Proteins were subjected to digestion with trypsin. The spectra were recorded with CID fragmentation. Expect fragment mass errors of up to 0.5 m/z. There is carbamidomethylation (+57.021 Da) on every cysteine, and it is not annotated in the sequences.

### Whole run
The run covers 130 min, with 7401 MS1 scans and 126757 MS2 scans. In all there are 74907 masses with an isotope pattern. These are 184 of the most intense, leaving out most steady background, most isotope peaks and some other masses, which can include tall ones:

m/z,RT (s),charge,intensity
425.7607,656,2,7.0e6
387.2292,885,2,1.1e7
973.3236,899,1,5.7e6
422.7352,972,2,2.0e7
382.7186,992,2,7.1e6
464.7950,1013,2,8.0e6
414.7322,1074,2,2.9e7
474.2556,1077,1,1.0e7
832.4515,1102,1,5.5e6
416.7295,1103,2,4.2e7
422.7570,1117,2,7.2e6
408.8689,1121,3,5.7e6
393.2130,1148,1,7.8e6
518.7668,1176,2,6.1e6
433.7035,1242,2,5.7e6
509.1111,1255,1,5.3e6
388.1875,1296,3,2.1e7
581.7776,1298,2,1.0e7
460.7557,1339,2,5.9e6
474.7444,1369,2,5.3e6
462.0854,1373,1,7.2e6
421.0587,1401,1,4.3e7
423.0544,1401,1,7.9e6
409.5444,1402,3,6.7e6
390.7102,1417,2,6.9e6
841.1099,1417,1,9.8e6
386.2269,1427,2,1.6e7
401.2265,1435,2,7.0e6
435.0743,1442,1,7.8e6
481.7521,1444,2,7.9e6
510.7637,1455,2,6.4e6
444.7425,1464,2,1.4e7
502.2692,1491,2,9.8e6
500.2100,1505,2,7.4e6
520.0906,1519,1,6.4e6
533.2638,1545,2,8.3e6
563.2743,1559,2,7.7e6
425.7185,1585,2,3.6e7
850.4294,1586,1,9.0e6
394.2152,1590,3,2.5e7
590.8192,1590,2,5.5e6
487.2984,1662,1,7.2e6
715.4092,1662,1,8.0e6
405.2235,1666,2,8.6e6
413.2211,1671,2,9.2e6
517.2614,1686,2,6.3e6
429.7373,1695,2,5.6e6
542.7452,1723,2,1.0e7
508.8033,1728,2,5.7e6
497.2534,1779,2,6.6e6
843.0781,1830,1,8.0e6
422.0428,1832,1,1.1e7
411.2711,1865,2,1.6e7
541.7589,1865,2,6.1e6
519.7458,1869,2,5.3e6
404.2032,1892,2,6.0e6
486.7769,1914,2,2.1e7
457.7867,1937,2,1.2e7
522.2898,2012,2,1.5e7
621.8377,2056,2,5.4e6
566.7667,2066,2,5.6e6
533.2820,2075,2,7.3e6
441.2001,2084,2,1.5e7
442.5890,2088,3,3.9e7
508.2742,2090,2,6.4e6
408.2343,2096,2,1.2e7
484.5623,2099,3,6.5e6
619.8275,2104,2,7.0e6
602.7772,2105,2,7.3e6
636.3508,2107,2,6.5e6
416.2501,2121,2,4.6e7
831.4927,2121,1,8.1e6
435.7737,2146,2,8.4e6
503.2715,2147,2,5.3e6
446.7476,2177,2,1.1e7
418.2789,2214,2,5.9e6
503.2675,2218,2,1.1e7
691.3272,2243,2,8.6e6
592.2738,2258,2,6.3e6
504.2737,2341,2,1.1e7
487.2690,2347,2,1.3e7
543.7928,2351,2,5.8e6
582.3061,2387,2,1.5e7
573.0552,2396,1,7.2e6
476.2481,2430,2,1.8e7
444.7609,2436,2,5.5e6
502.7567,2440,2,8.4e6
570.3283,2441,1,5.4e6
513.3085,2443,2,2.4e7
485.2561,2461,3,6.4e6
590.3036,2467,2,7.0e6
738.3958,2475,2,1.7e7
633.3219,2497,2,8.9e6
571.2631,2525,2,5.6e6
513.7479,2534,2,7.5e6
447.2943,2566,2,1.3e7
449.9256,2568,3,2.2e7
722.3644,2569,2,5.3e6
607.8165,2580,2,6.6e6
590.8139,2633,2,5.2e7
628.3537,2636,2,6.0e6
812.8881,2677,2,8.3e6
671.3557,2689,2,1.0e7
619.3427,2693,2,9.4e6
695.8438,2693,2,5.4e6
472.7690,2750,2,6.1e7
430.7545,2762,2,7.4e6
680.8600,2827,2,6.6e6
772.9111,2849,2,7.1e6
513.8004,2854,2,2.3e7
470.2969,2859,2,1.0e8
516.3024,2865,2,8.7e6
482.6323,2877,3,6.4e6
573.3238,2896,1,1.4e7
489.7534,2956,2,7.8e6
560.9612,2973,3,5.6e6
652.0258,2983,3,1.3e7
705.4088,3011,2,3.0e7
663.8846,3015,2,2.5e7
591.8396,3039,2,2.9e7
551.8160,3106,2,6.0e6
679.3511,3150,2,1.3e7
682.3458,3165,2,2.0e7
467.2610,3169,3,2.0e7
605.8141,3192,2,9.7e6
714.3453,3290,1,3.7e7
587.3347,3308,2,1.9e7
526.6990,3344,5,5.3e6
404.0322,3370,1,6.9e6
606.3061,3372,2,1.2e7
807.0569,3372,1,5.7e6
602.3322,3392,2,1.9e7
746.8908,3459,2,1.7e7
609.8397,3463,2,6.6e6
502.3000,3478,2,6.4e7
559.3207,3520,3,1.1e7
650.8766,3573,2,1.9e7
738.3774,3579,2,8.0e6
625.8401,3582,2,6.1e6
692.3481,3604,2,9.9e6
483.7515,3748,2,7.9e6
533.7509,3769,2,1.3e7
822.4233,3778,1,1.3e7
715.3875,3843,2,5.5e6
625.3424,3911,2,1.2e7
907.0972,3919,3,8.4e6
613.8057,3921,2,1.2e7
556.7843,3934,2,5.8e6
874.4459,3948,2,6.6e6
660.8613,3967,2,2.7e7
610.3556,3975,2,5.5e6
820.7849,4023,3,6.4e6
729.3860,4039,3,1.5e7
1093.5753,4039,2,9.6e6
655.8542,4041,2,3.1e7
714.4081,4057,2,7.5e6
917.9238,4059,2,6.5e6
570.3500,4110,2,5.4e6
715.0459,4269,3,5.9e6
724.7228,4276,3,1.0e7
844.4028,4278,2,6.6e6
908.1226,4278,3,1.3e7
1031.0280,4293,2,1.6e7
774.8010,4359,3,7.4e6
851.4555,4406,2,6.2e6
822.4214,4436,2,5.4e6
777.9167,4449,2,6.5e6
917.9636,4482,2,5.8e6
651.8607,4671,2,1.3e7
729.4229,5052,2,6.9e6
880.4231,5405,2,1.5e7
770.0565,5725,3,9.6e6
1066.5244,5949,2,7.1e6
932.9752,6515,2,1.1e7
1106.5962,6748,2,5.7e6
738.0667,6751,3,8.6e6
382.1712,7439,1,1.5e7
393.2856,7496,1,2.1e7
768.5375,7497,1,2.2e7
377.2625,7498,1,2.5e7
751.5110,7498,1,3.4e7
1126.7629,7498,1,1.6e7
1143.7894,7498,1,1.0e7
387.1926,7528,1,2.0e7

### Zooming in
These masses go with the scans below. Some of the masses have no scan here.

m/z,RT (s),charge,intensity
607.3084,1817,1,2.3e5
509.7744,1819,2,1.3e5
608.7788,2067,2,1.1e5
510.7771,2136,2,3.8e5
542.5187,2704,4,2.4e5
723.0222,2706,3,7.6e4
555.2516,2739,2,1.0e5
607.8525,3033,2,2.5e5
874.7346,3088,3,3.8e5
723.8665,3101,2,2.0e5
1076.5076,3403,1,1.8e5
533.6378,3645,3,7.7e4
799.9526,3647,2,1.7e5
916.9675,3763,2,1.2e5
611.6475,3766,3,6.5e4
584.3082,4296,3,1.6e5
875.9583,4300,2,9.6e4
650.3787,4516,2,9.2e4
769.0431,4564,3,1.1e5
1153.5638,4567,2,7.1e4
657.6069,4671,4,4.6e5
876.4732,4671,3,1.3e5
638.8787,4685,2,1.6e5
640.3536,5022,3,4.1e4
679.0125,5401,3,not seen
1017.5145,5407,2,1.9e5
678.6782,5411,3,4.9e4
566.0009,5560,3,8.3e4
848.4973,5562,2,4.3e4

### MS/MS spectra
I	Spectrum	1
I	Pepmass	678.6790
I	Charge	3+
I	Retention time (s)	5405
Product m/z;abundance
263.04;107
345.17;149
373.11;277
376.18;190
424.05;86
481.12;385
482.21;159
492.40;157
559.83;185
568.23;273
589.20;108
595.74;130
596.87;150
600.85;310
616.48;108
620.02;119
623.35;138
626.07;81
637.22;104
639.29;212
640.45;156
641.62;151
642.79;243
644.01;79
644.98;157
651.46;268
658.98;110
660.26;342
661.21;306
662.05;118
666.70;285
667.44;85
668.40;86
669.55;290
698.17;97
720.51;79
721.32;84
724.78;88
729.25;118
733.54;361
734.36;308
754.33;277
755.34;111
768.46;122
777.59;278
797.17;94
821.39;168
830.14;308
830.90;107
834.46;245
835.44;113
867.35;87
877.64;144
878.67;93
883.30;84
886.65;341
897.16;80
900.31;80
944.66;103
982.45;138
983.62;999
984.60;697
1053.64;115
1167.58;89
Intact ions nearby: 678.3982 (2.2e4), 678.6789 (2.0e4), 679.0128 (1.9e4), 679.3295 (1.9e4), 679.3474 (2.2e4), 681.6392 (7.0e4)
Marked peaks: y4 = 481.12; y5 +S = 568.23; y6 +A = 639.29; y7 +D = 754.33; y8 +L = 867.35; y9 +D = 982.45; y11^2 +FA = 600.85; y12^2 +T = 651.46; y13^2 +F = 724.78; y15^2 +PL = 830.14; y16^2 +I = 886.65; b2 +YV = 263.04; b3 +I = 376.18; b7 = 834.46; b10 +FAD = 1167.58; b14^2 = 777.59; b17^2 +GNY = 944.66; b14-H2O^2 = 768.46; b6 or b13^2 = 733.54; y4+i = 482.21; y7+i = 755.34; b7+i = 835.44
Matches:
#1 YVIPLFTFADLDASGNYK (99%)

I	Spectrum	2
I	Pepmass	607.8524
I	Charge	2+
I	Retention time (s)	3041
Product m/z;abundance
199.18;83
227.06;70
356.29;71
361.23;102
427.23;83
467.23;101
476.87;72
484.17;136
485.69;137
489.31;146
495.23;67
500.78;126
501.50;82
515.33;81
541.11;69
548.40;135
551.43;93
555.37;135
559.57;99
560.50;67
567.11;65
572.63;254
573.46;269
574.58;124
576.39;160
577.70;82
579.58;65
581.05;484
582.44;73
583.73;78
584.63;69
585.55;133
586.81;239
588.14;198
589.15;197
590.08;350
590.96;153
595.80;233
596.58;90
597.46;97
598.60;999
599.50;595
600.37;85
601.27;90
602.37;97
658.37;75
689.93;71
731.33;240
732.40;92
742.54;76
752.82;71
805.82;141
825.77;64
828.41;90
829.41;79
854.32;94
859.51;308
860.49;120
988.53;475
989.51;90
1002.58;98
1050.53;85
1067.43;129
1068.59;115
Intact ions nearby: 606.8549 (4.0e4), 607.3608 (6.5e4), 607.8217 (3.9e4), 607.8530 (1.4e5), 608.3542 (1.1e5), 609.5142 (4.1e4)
Marked peaks: y3 +TLK = 361.23; y4 +Q = 489.31; y5 +L = 602.37; y6 +E = 731.33; y7 +Q = 859.51; y8 +E = 988.53; y8^2 = 495.23; y9^2 +L = 551.43; b2 +IL = 227.06; b3 +E = 356.29; b4 +Q = 484.17; b7 +ELQ = 854.32; b4-NH3 = 467.23; b9-H2O = 1050.53; a2 = 199.18; prec-H2O^2 = 598.60; y6+i = 732.40; y7+i = 860.49; y8+i = 989.51
Matches:
#1 ILEQELQTLK (99%)

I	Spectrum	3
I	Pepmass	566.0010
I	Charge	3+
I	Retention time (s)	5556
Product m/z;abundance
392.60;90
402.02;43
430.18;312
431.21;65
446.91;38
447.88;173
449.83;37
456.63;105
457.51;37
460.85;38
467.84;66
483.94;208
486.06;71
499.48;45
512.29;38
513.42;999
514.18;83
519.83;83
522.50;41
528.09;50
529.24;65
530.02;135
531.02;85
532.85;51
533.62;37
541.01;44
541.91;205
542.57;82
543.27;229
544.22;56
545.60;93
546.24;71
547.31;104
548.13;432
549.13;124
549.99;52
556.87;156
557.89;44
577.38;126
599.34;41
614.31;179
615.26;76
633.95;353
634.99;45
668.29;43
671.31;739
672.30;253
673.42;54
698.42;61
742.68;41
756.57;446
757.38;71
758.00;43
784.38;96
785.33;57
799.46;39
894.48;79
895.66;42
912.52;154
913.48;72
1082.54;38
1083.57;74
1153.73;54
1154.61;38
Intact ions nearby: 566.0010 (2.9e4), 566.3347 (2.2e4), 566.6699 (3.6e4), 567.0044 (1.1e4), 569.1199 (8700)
Marked peaks: y4 = 430.18; y5 +I = 543.27; y6 +A = 614.31; y7 +G = 671.31; y8 +I = 784.38; y8^2 = 392.60; y15^2 = 756.57; b6 = 599.34; b7 +V = 698.42; b8 +T = 799.46; b9 +L = 912.52; b9^2 = 456.63; b10^2 +I = 513.42; b11 +G = 1082.54; b11^2 = 541.91; b12 +A = 1153.73; b12^2 = 577.38; b13^2 +I = 633.95; b9-H2O = 894.48; b9-H2O^2 = 447.88; y4+i = 431.21; y5+i = 544.22; y6+i = 615.26; y7+i = 672.30; y8+i = 785.33; b9-H2O+i = 895.66; b9+i = 913.48; b12+i = 1154.61
Matches:
#1 AIVDSIVTLIGAIPDAK (99%)

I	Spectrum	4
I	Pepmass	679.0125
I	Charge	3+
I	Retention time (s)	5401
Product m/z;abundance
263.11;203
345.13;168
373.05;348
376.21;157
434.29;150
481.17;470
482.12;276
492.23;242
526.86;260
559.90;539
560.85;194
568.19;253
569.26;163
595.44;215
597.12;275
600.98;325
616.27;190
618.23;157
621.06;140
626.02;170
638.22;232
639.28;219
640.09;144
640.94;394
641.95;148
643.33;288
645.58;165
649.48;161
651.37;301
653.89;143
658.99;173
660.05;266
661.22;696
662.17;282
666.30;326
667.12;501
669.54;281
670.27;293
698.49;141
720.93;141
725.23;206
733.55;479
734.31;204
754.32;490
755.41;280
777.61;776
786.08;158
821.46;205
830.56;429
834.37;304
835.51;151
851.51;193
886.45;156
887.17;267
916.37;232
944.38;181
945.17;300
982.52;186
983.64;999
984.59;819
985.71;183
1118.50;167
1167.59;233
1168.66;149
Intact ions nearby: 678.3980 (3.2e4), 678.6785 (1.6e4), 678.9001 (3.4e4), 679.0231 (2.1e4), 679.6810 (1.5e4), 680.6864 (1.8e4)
Marked peaks: y4 = 481.17; y5 +S = 568.19; y7 +DA = 754.32; y8^2 +L = 434.29; y9 +D = 982.52; y11^2 +FA = 600.98; y12^2 +T = 651.37; y16^2 = 886.45; b2 +YV = 263.11; b3 +I = 376.21; b7 = 834.37; b9^2 +FA = 526.86; b10 +D = 1167.59; b11^2 +L = 640.94; b12^2 +D = 698.49; b14^2 +AS = 777.61; b17^2 +GNY = 944.38; b6 or b13^2 = 733.55; y7+i = 755.41; b7+i = 835.51; b10+i = 1168.66
Matches:
#1 YVIPLFTFADLDASGNYK via the M+1 peak (99%)

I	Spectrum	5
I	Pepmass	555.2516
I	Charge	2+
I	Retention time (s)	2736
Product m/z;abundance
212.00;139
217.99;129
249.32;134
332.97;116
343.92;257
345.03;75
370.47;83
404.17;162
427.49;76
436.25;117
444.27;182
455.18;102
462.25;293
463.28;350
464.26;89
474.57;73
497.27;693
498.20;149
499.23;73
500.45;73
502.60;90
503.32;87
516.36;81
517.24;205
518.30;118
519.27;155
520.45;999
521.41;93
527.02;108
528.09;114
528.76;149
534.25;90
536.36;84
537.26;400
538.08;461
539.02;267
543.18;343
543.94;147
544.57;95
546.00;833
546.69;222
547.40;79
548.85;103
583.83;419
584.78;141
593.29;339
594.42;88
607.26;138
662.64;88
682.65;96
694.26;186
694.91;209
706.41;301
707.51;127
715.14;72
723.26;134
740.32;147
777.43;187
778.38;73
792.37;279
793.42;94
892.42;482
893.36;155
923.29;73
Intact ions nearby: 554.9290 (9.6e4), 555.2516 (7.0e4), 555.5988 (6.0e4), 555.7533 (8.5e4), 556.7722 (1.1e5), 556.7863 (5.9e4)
Marked peaks: y4 = 462.25; y5 +M = 593.29; y6 +L = 706.41; y7 +A = 777.43; y8 +D = 892.42; b2 +GC = 217.99; b3 +D = 332.97; b4 +A = 404.17; b5 +L = 517.24; y4-H2O = 444.27; prec-H2O^2 = 546.00; y5+i = 594.42; y6+i = 707.51; y7+i = 778.38; y8+i = 893.36
Matches:
#1 GCDALMDSLK (99%)

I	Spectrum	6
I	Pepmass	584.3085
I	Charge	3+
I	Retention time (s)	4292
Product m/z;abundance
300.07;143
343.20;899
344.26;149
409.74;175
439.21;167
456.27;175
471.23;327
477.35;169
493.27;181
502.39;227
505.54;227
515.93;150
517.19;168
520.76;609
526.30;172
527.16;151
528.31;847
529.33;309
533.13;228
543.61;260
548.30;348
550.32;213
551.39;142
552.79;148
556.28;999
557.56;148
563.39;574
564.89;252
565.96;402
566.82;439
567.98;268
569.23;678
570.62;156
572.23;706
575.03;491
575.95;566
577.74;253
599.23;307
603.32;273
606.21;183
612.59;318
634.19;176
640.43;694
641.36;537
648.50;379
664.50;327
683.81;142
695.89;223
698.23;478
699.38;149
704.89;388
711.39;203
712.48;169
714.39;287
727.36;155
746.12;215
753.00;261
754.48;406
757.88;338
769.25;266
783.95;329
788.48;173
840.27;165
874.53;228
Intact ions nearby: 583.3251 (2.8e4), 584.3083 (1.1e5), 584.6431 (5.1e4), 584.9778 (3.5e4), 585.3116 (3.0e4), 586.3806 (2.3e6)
Marked peaks: y4 = 471.23; y5 +G = 528.31; y6 +A = 599.23; y7 +D = 714.39; y8^2 +Y = 439.21; y9^2 +Y = 520.76; y10^2 +A = 556.28; y12^2 +LA = 648.50; y15^2 +SAL = 783.95; b5 = 456.27; b7 +LA = 640.43; b8 +A = 711.39; b9 +Y = 874.53; b12^2 +YDA = 612.59; b12-H2O^2 = 603.32; y3 or b4 = 343.20; b14-H2O^2 or y13-H2O^2 = 695.89; y13^2 or b14^2 = 704.89; y5+i = 529.33
Matches:
#1 ALSALLAAYYDAGQPAR (99%)

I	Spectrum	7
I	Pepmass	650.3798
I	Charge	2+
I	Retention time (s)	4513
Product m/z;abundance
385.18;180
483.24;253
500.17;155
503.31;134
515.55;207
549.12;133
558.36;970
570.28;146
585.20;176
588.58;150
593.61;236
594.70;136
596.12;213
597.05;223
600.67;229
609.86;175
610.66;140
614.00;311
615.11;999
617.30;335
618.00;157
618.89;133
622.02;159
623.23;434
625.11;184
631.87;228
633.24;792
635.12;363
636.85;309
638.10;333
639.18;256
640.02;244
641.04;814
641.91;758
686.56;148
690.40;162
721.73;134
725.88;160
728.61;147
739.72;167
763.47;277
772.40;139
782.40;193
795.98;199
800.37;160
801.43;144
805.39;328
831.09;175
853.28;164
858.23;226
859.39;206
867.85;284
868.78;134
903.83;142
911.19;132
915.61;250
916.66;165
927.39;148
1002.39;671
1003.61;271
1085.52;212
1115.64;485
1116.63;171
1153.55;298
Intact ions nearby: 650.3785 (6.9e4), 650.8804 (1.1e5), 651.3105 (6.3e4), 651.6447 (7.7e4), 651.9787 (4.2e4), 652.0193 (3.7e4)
Marked peaks: y6 = 686.56; y7 +N = 800.37; y8 +D = 915.61; y9 +S = 1002.39; y10 +L = 1115.64; y10^2 = 558.36; b4 = 385.18; b5 +D = 500.17; b6 +N = 614.00; b9 +IAE = 927.39; b11 +LL = 1153.55; y7-H2O = 782.40; b6-H2O = 596.12; prec-H2O^2 = 641.04; y8+i = 916.66; y10+i = 1116.63
Matches:
#1 LALSDNIAELLK (99%)

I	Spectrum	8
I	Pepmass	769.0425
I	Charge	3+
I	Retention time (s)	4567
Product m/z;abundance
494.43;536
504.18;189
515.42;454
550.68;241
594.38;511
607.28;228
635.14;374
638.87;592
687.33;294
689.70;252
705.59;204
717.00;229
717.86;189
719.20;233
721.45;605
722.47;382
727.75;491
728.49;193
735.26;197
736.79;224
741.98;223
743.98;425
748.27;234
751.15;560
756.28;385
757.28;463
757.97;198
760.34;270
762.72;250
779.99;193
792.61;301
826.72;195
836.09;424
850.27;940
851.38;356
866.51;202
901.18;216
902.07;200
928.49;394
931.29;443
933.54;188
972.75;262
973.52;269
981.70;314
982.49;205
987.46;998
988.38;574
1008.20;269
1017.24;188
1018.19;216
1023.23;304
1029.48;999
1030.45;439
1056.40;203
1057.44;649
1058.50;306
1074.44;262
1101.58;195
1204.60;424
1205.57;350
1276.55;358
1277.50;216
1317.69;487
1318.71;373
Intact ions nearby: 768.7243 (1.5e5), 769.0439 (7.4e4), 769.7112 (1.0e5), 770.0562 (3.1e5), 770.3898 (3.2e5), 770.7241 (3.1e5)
Marked peaks: y4 = 504.18; y5 +M = 635.14; y6 +L = 748.27; y9 +PLA = 1029.48; y9^2 = 515.42; y10^2 +A = 550.68; y18^2 = 972.75; y19^2 +T = 1023.23; b9 = 987.46; b10 +S = 1074.44; b12 +MA = 1276.55; b12^2 = 638.87; b13^2 +P = 687.33; b14^2 +L = 743.98; b16^2 +AL = 836.09; y11-H2O^2 = 607.28; b11-H2O^2 = 594.38; b9+i = 988.38; y9+i = 1030.45; b12+i = 1277.50
Matches:
#1 FLTPNEEGVSMAPLALMNQDK (99%)

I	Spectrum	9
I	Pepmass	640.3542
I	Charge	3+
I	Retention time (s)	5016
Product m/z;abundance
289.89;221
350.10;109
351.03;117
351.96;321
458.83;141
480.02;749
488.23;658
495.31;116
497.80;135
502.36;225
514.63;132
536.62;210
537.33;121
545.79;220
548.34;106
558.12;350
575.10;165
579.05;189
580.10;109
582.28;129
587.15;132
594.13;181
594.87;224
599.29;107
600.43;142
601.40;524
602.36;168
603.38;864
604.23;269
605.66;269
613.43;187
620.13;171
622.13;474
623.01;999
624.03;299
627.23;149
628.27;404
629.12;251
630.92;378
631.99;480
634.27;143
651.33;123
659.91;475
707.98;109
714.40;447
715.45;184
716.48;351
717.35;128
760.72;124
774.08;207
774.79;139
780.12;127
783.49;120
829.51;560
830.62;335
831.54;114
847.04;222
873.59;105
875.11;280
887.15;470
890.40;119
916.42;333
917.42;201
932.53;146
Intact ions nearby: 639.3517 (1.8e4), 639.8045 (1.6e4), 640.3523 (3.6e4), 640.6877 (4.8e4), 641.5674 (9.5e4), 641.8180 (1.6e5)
Marked peaks: y4 = 488.23; y5 +L = 601.40; y6 +I = 714.40; y7 +D = 829.51; y8 +S = 916.42; y16^2 = 875.11; b9 = 932.53; b10^2 +A = 502.36; b11^2 +S = 545.79; b12^2 +D = 603.38; b13^2 +I = 659.91; b14^2 +L = 716.48; b15^2 +D = 774.08; b17^2 +IL = 887.15; y5+i = 602.36; y6+i = 715.45; y8+i = 917.42
Matches:
#1 VALDHLPADASDILDILK (99%)

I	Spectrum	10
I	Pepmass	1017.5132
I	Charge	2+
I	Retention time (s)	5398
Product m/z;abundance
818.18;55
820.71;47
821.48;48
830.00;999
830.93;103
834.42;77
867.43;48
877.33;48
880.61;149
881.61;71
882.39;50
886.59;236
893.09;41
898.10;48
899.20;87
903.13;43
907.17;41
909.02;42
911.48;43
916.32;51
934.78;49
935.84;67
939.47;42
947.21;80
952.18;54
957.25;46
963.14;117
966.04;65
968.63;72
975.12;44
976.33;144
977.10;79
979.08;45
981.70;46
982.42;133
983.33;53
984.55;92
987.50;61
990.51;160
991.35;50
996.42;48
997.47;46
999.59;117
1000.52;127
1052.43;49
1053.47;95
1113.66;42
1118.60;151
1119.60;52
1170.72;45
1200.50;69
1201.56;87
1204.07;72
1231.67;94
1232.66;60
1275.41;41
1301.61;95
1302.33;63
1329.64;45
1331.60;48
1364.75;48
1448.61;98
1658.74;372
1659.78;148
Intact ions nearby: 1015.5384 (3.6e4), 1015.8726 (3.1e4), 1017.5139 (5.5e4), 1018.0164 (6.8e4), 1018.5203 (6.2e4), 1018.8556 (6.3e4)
The same neutral mass as scan 1, at another charge and at about the same time. The peaks in common include that scan's b7, y8, y9, y15^2 and y16^2.
Marked peaks: y8 = 867.43; y9 +D = 982.42; y10 +A = 1053.47; y11 +F = 1200.50; y12 +T = 1301.61; y13 +F = 1448.61; y15 +PL = 1658.74; y15^2 = 830.00; y16^2 +I = 886.59; b7 = 834.42; y9+i = 983.33; y15+i = 1659.78
Matches:
#1 YVIPLFTFADLDASGNYK (99%)

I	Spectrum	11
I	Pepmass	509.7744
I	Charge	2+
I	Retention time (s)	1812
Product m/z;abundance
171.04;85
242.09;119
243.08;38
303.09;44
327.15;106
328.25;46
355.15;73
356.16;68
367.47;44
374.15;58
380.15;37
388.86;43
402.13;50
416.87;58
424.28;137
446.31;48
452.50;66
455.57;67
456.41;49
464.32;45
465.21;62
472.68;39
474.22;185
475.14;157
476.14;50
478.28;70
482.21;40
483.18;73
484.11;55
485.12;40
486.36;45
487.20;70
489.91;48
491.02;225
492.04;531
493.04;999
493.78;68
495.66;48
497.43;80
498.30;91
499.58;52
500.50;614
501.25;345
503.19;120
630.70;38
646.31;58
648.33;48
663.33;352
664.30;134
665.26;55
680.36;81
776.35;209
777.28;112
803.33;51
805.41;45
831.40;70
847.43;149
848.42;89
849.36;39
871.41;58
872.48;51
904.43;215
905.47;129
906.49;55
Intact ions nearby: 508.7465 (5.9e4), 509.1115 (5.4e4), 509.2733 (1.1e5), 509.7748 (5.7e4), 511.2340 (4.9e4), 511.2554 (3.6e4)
Marked peaks: y3 +QVK = 374.15; y4 +E = 503.19; y5 +C = 663.33; y6 +L = 776.35; y7 +A = 847.43; y7^2 = 424.28; y8 +G = 904.43; b2 +IG = 171.04; b3 +A = 242.09; b4 +L = 355.15; b8 = 871.41; y5-NH3 = 646.31; a4 = 327.15; a5 = 487.20; prec-H2O^2 = 500.50; prec-NH3^2 = 501.25; y5+i = 664.30; y6+i = 777.28; y7+i = 848.42; y8+i = 905.47
Matches:
#1 IGALCEQVK via the M+1 peak (99%)

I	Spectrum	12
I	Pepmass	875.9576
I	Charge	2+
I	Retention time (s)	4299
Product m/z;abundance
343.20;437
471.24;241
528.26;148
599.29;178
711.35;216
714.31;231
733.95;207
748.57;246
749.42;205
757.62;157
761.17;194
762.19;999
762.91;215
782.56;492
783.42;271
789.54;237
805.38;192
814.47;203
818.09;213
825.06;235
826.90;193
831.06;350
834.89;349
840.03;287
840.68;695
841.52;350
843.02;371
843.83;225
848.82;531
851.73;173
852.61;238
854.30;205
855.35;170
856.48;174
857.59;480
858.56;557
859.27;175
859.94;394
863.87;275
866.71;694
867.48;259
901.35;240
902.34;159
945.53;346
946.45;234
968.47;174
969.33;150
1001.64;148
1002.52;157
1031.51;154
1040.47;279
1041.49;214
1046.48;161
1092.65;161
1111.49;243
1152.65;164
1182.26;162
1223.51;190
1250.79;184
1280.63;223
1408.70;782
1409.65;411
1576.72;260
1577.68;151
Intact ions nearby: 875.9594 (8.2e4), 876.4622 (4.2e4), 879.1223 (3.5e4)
Same neutral mass as scan 6, at another charge and at about the same time. Shared peaks include that scan's b8, y4, y5, y6 and y7.
Marked peaks: y4 = 471.24; y5 +G = 528.26; y6 +A = 599.29; y7 +D = 714.31; y9 +YY = 1040.47; y10 +A = 1111.49; y13 +LLA = 1408.70; y16^2 +LSA = 840.68; b8 = 711.35; b11 +YYD = 1152.65; b12 +A = 1223.51; b13 +G = 1280.63; b16 +QPA = 1576.72; b9-H2O = 856.48; y3 or b4 = 343.20; prec-H2O^2 = 866.71; y9+i = 1041.49; y13+i = 1409.65; b16+i = 1577.68
Matches:
#1 ALSALLAAYYDAGQPAR (99%)

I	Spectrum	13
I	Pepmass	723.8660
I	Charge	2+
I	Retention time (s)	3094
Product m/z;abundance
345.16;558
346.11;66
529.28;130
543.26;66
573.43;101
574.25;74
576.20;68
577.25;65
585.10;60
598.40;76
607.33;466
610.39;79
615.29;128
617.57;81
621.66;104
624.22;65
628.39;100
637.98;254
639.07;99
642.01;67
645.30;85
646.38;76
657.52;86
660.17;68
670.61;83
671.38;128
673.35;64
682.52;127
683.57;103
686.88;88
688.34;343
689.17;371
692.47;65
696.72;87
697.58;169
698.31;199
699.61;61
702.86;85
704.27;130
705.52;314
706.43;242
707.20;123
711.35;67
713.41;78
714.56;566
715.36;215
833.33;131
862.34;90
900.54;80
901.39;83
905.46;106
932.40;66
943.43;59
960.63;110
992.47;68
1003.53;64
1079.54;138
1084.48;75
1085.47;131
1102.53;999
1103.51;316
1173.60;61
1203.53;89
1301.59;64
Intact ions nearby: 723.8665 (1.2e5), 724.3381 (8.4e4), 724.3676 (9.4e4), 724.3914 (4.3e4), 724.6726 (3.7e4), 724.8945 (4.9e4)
Marked peaks: y3 +TPK = 345.16; y5 +AI = 529.28; y6 +V = 628.39; y8 +NY = 905.46; y9 +S = 992.47; y10 +S = 1079.54; b10 = 1102.53; b11 +T = 1203.53; y6-H2O = 610.39; b8-NH3 = 901.39; b10-H2O = 1084.48; b10-NH3 = 1085.47; prec-H2O^2 = 714.56; b10+i = 1103.51
Matches:
#1 GFYSSNYVAITPK (99%)

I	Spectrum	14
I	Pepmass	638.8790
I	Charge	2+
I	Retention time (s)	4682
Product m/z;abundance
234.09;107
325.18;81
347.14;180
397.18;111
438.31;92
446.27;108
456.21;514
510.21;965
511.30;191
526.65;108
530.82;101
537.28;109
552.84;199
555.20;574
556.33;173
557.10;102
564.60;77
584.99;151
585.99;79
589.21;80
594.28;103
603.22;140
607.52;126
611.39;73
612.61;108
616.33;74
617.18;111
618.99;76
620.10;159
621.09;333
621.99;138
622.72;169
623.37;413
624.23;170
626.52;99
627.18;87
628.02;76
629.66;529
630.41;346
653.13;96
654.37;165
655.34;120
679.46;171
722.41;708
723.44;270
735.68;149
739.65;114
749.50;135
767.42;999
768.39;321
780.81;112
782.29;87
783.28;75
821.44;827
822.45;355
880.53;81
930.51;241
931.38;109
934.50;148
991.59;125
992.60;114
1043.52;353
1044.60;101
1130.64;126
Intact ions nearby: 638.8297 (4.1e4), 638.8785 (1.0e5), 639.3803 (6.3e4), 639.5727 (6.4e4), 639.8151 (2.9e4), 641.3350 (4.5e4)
Marked peaks: y2 +SK = 234.09; y3 +L = 347.14; y4 +Y = 510.21; y5 +L = 623.37; y6 +V = 722.41; y7 +V = 821.44; y8 +L = 934.50; y9 +G = 991.59; y10^2 +L = 552.84; b5 = 456.21; b6 +V = 555.20; b7 +V = 654.37; b8 +L = 767.42; b9 +Y = 930.51; b10 +L = 1043.52; b11 +S = 1130.64; b4-H2O = 325.18; b6-H2O = 537.28; b8-H2O = 749.50; prec-H2O^2 = 629.66; y4+i = 511.30; b6+i = 556.33; y5+i = 624.23; y6+i = 723.44; b8+i = 768.39; y7+i = 822.45; b9+i = 931.38; b10+i = 1044.60
Matches:
#1 GDLGLVVLYLSK (99%)

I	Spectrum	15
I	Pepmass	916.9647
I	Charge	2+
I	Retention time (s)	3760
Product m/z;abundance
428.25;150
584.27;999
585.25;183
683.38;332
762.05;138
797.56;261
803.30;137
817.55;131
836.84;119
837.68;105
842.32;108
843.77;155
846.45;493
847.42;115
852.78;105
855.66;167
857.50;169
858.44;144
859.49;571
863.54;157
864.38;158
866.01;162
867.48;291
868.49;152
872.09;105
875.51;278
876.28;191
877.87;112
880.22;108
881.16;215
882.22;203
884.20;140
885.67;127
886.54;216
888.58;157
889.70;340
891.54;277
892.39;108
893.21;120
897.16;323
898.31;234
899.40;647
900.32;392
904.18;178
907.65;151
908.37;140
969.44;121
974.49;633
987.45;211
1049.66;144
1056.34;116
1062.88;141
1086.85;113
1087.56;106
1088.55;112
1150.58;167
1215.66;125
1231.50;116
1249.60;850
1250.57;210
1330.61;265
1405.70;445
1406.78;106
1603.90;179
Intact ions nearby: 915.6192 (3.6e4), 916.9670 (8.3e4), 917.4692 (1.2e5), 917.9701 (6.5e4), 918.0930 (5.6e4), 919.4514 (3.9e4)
Marked peaks: y4 = 428.25; y5 +R = 584.27; y6 +V = 683.38; y7 +Y = 846.45; y9 +GA = 974.49; y10 +L = 1087.56; y11 +Q = 1215.66; y12 +D = 1330.61; b8 = 859.49; b10 +GA = 987.45; b11 +Y = 1150.58; b12 +V = 1249.60; b13 +R = 1405.70; b15 +PT = 1603.90; b9-NH3 = 899.40; b10-H2O = 969.44; b12-H2O = 1231.50; y5+i = 585.25; y7+i = 847.42; b9-NH3+i = 900.32; b12+i = 1250.57; b13+i = 1406.78
Matches:
#1 AGQFVDQLGAYVRPTPN (99%)

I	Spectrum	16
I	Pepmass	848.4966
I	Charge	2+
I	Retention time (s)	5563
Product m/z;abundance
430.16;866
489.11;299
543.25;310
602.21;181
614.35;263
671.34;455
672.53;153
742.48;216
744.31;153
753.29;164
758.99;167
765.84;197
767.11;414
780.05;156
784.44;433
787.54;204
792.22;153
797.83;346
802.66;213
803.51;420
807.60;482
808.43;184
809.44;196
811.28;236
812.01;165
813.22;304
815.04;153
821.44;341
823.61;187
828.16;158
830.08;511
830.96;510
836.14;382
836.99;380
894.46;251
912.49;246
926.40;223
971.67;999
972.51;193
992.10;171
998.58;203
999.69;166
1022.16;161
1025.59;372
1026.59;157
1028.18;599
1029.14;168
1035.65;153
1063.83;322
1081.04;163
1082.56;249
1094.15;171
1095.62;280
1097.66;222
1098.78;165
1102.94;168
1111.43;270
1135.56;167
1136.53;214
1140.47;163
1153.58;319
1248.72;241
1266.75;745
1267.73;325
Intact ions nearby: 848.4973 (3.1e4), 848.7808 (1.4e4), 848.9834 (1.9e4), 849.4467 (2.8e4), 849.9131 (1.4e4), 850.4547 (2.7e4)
Same neutral mass as scan 3, in a different charge state and at about the same time. The peaks in common include that scan's b9, b11, b12, y4, y5, y6, y7 and y8.
Marked peaks: y4 = 430.16; y5 +I = 543.25; y6 +A = 614.35; y7 +G = 671.34; y8 +I = 784.44; y10 +TL = 998.58; y11 +V = 1097.66; y16^2 = 813.22; b9 = 912.49; b10 +I = 1025.59; b11 +G = 1082.56; b12 +A = 1153.58; b13 +I = 1266.75; b9-H2O = 894.46; b12-H2O = 1135.56; b13-H2O = 1248.72; y7+i = 672.53; b10+i = 1026.59; y11+i = 1098.78; b13+i = 1267.73
Matches:
#1 AIVDSIVTLIGAIPDAK (99%)

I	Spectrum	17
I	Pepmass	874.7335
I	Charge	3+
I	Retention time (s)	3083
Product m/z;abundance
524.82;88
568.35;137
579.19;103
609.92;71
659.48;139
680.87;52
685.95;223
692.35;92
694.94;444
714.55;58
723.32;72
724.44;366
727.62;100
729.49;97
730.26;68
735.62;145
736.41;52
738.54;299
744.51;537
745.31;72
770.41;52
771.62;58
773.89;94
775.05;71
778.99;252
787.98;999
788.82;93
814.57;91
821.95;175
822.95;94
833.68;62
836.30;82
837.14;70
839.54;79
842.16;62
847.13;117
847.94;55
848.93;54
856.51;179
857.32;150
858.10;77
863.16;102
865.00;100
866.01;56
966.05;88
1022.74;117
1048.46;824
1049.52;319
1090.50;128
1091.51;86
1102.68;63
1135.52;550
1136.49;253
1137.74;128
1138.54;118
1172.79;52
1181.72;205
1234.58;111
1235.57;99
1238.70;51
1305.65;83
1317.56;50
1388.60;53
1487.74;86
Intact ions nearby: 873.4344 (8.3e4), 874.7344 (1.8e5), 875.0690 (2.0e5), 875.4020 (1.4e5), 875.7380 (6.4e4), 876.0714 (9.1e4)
Marked peaks: y6 = 579.19; y7 +L = 692.35; y11 = 1048.46; y11^2 = 524.82; y12 +S = 1135.52; y12^2 = 568.35; y13 +V = 1234.58; y14 +A = 1305.65; y16^2 +AV = 738.54; b12^2 = 609.92; b13 +V = 1317.56; b13^2 = 659.48; b14 +A = 1388.60; b14^2 = 694.94; b15 +V = 1487.74; b15^2 = 744.51; b16^2 +S = 787.98; b20^2 = 966.05; b21^2 +L = 1022.74; b22^2 +C = 1102.68; b24^2 +AS = 1181.72; b26^2 +GG = 1238.70; y16-H2O^2 = 729.49; b7-H2O = 723.32; b14-H2O^2 = 685.95; b16-H2O^2 = 778.99; a8 = 770.41; y9 or b17^2 = 836.30; y11+i = 1049.52; y12+i = 1136.49; y13+i = 1235.57
Matches:
#1 CTLDGHGGYVSAVAVSPDGSLCASGGK (99%)

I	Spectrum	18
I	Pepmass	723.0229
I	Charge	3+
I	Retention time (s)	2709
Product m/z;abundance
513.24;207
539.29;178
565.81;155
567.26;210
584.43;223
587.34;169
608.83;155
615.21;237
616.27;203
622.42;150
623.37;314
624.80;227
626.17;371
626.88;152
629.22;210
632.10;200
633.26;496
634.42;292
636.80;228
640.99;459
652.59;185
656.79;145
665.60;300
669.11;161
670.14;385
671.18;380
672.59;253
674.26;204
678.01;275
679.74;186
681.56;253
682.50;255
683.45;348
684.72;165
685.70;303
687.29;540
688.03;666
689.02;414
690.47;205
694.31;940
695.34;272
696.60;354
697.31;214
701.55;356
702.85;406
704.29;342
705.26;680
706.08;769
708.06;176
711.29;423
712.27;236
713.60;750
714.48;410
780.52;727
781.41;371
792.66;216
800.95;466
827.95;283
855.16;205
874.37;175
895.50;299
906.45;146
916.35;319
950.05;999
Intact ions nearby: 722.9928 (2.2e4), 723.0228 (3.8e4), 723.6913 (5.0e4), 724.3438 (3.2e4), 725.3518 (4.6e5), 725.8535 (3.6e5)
Marked peaks: y4 = 513.24; y5 +A = 584.43; y6 +V = 683.45; y7 +P = 780.52; y8 +D = 895.50; y11^2 +PCV = 626.17; y14^2 +PHD = 800.95; y17^2 +ANL = 950.05; b5 = 567.26; b8 +PHD = 916.35; b10^2 +PC = 587.34; b11^2 +V = 636.80; b12^2 +D = 694.31; b15^2 +PVA = 827.95; y7+i = 781.41
Matches:
#1 MHANLPHDPCVDPVAPLQR (99%)

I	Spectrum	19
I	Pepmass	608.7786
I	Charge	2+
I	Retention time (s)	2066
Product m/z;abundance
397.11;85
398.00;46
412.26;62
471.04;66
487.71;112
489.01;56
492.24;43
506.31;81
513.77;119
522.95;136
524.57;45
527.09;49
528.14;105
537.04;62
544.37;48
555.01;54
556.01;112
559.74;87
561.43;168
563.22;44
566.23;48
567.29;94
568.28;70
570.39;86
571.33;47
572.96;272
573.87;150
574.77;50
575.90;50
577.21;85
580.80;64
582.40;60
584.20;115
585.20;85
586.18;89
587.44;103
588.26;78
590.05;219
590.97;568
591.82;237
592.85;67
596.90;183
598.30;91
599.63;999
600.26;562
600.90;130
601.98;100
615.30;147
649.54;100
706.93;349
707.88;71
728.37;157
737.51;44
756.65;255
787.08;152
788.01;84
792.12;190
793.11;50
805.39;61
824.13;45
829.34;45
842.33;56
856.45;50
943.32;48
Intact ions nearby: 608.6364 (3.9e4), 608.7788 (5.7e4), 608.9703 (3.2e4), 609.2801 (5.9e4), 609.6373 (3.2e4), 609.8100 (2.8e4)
Marked peaks: y3 +SYK = 397.11; y4 +M = 528.14; y5 +S = 615.30; y6 +I = 728.37; y7 +T = 829.34; y8 +N = 943.32; y9^2 +T = 522.95; b5 = 489.01; b6-H2O = 584.20; prec-H2O^2 = 599.63
Matches:
#1 GDTNTISMSYK (99%)

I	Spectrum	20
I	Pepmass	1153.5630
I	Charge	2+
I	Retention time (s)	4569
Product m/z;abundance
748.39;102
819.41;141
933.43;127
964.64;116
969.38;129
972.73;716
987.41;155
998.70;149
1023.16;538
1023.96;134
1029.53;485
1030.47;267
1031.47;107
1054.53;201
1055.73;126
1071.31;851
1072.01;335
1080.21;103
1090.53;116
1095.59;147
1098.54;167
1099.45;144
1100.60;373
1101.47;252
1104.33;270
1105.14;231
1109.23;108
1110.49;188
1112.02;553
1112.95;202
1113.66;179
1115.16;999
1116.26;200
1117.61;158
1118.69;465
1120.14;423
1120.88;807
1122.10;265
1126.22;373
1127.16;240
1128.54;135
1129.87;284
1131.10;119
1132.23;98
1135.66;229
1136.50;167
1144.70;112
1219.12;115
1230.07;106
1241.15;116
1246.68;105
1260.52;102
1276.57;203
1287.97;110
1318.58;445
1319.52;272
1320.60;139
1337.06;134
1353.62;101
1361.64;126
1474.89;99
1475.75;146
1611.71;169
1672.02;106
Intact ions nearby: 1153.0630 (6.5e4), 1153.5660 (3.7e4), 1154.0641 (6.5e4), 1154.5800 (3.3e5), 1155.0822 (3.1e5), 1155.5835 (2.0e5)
Marked peaks: y6 = 748.39; y7 +A = 819.41; y9 +PL = 1029.53; y10 +A = 1100.60; y12 +SM = 1318.58; y14 +GV = 1474.89; y18^2 = 972.73; y19^2 +T = 1023.16; b9 = 987.41; b12 +SMA = 1276.57; b9-H2O = 969.38; y9+i = 1030.47; y10+i = 1101.47; y12+i = 1319.52
Matches:
#1 FLTPNEEGVSMAPLALMNQDK via the M+1 peak (90%)

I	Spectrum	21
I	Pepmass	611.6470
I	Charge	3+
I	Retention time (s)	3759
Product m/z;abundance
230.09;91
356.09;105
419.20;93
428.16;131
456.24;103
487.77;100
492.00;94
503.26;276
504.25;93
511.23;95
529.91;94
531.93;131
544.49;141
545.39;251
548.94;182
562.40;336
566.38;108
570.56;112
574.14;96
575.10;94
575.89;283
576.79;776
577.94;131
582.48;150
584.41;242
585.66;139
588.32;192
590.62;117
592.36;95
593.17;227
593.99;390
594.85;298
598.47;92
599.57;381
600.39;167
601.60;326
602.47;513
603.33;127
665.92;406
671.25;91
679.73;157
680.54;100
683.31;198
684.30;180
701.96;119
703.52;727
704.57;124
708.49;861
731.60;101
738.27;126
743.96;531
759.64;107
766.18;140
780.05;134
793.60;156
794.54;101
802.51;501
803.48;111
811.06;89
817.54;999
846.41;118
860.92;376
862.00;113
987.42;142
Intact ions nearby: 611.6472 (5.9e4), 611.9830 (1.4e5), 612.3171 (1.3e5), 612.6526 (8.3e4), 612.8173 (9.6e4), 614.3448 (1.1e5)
Same neutral mass as scan 15, at another charge and at about the same time. The peaks in common include that scan's b10, y4, y5, y6 and y7.
Marked peaks: y2 +PN = 230.09; y4 +PT = 428.16; y5 +R = 584.41; y6 +V = 683.31; y7 +Y = 846.41; y9^2 +GA = 487.77; y10^2 +L = 544.49; y12^2 +DQ = 665.92; b5 = 503.26; b10 = 987.42; b11^2 +Y = 575.89; b13^2 +VR = 703.52; b15^2 +PT = 802.51; b5+i = 504.25
Matches:
#1 AGQFVDQLGAYVRPTPN (99%)

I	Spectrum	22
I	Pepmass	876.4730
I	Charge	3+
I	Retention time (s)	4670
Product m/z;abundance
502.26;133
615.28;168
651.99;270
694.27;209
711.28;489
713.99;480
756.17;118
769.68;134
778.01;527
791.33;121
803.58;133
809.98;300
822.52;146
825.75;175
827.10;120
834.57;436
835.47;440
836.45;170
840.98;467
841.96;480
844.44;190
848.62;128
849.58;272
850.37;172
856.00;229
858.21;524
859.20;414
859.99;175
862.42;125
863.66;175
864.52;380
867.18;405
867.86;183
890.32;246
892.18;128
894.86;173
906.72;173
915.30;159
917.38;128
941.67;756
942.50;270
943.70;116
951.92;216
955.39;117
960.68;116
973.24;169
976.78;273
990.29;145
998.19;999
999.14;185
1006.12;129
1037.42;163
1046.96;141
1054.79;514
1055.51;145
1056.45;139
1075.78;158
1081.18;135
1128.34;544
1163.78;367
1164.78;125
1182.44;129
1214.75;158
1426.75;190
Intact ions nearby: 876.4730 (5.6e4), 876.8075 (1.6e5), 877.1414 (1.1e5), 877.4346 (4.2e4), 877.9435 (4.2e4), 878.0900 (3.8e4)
Marked peaks: y7 = 844.44; y12 = 1426.75; y12^2 = 713.99; y13^2 +K = 778.01; y14^2 +L = 834.57; y16^2 +DV = 941.67; y17^2 +L = 998.19; y18^2 +L = 1054.79; y19^2 +F = 1128.34; y20^2 +A = 1163.78; y21^3 +T = 809.98; b5-H2O = 502.26; b6-H2O = 615.28; b10-H2O = 1055.51
Matches:
#1 EATAFLLDVLKPNLEEHAFLQTK (90%)

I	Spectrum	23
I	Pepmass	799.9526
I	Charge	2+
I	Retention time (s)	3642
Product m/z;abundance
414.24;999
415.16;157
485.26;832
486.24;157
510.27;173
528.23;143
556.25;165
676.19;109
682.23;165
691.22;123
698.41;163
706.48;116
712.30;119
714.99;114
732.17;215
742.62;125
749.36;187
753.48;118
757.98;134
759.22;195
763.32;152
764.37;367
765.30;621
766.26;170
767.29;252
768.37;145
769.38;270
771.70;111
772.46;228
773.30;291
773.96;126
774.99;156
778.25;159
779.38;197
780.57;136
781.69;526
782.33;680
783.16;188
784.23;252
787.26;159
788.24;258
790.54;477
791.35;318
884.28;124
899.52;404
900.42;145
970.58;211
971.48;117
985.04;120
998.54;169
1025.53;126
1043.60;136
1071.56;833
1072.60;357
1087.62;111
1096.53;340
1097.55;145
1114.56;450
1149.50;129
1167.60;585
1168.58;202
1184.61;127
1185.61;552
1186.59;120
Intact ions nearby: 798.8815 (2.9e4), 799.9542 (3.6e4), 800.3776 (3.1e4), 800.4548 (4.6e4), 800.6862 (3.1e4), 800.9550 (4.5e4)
Marked peaks: y4 = 414.24; y5 +A = 485.26; y6 +A = 556.25; y9 +DDL = 899.52; y10 +A = 970.58; y11 +T = 1071.56; y12 +I = 1184.61; b5 = 528.23; b10 = 1043.60; b11 +A = 1114.56; b12 +A = 1185.61; b5-H2O = 510.27; b10-H2O = 1025.53; b11-H2O = 1096.53; b12-H2O or y12-NH3 = 1167.60; y5+i = 486.24; y9+i = 900.42; y10+i = 971.48; y11+i = 1072.60; b11-H2O+i = 1097.55; b12+i = 1186.59
Matches:
#1 VITTITADDLAAPGLK (99%)

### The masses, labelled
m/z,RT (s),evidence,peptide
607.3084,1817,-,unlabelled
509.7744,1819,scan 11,IGALCEQVK via the M+1 peak
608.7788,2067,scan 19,GDTNTISMSYK
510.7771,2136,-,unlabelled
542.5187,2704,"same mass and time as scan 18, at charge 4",MHANLPHDPCVDPVAPLQR
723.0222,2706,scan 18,MHANLPHDPCVDPVAPLQR
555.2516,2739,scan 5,GCDALMDSLK
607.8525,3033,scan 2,ILEQELQTLK
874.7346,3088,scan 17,CTLDGHGGYVSAVAVSPDGSLCASGGK
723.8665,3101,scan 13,GFYSSNYVAITPK
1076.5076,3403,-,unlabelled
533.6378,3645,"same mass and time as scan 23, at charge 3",VITTITADDLAAPGLK
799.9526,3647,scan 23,VITTITADDLAAPGLK
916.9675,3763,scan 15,AGQFVDQLGAYVRPTPN
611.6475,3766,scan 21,AGQFVDQLGAYVRPTPN
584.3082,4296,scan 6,ALSALLAAYYDAGQPAR
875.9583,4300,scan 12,ALSALLAAYYDAGQPAR
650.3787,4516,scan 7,LALSDNIAELLK
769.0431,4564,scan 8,FLTPNEEGVSMAPLALMNQDK
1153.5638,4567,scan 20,FLTPNEEGVSMAPLALMNQDK via the M+1 peak
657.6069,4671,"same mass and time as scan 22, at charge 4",EATAFLLDVLKPNLEEHAFLQTK
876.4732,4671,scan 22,EATAFLLDVLKPNLEEHAFLQTK
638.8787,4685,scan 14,GDLGLVVLYLSK
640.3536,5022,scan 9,VALDHLPADASDILDILK
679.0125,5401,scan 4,YVIPLFTFADLDASGNYK via the M+1 peak
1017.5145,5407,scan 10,YVIPLFTFADLDASGNYK
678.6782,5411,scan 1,YVIPLFTFADLDASGNYK
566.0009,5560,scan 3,AIVDSIVTLIGAIPDAK
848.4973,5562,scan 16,AIVDSIVTLIGAIPDAK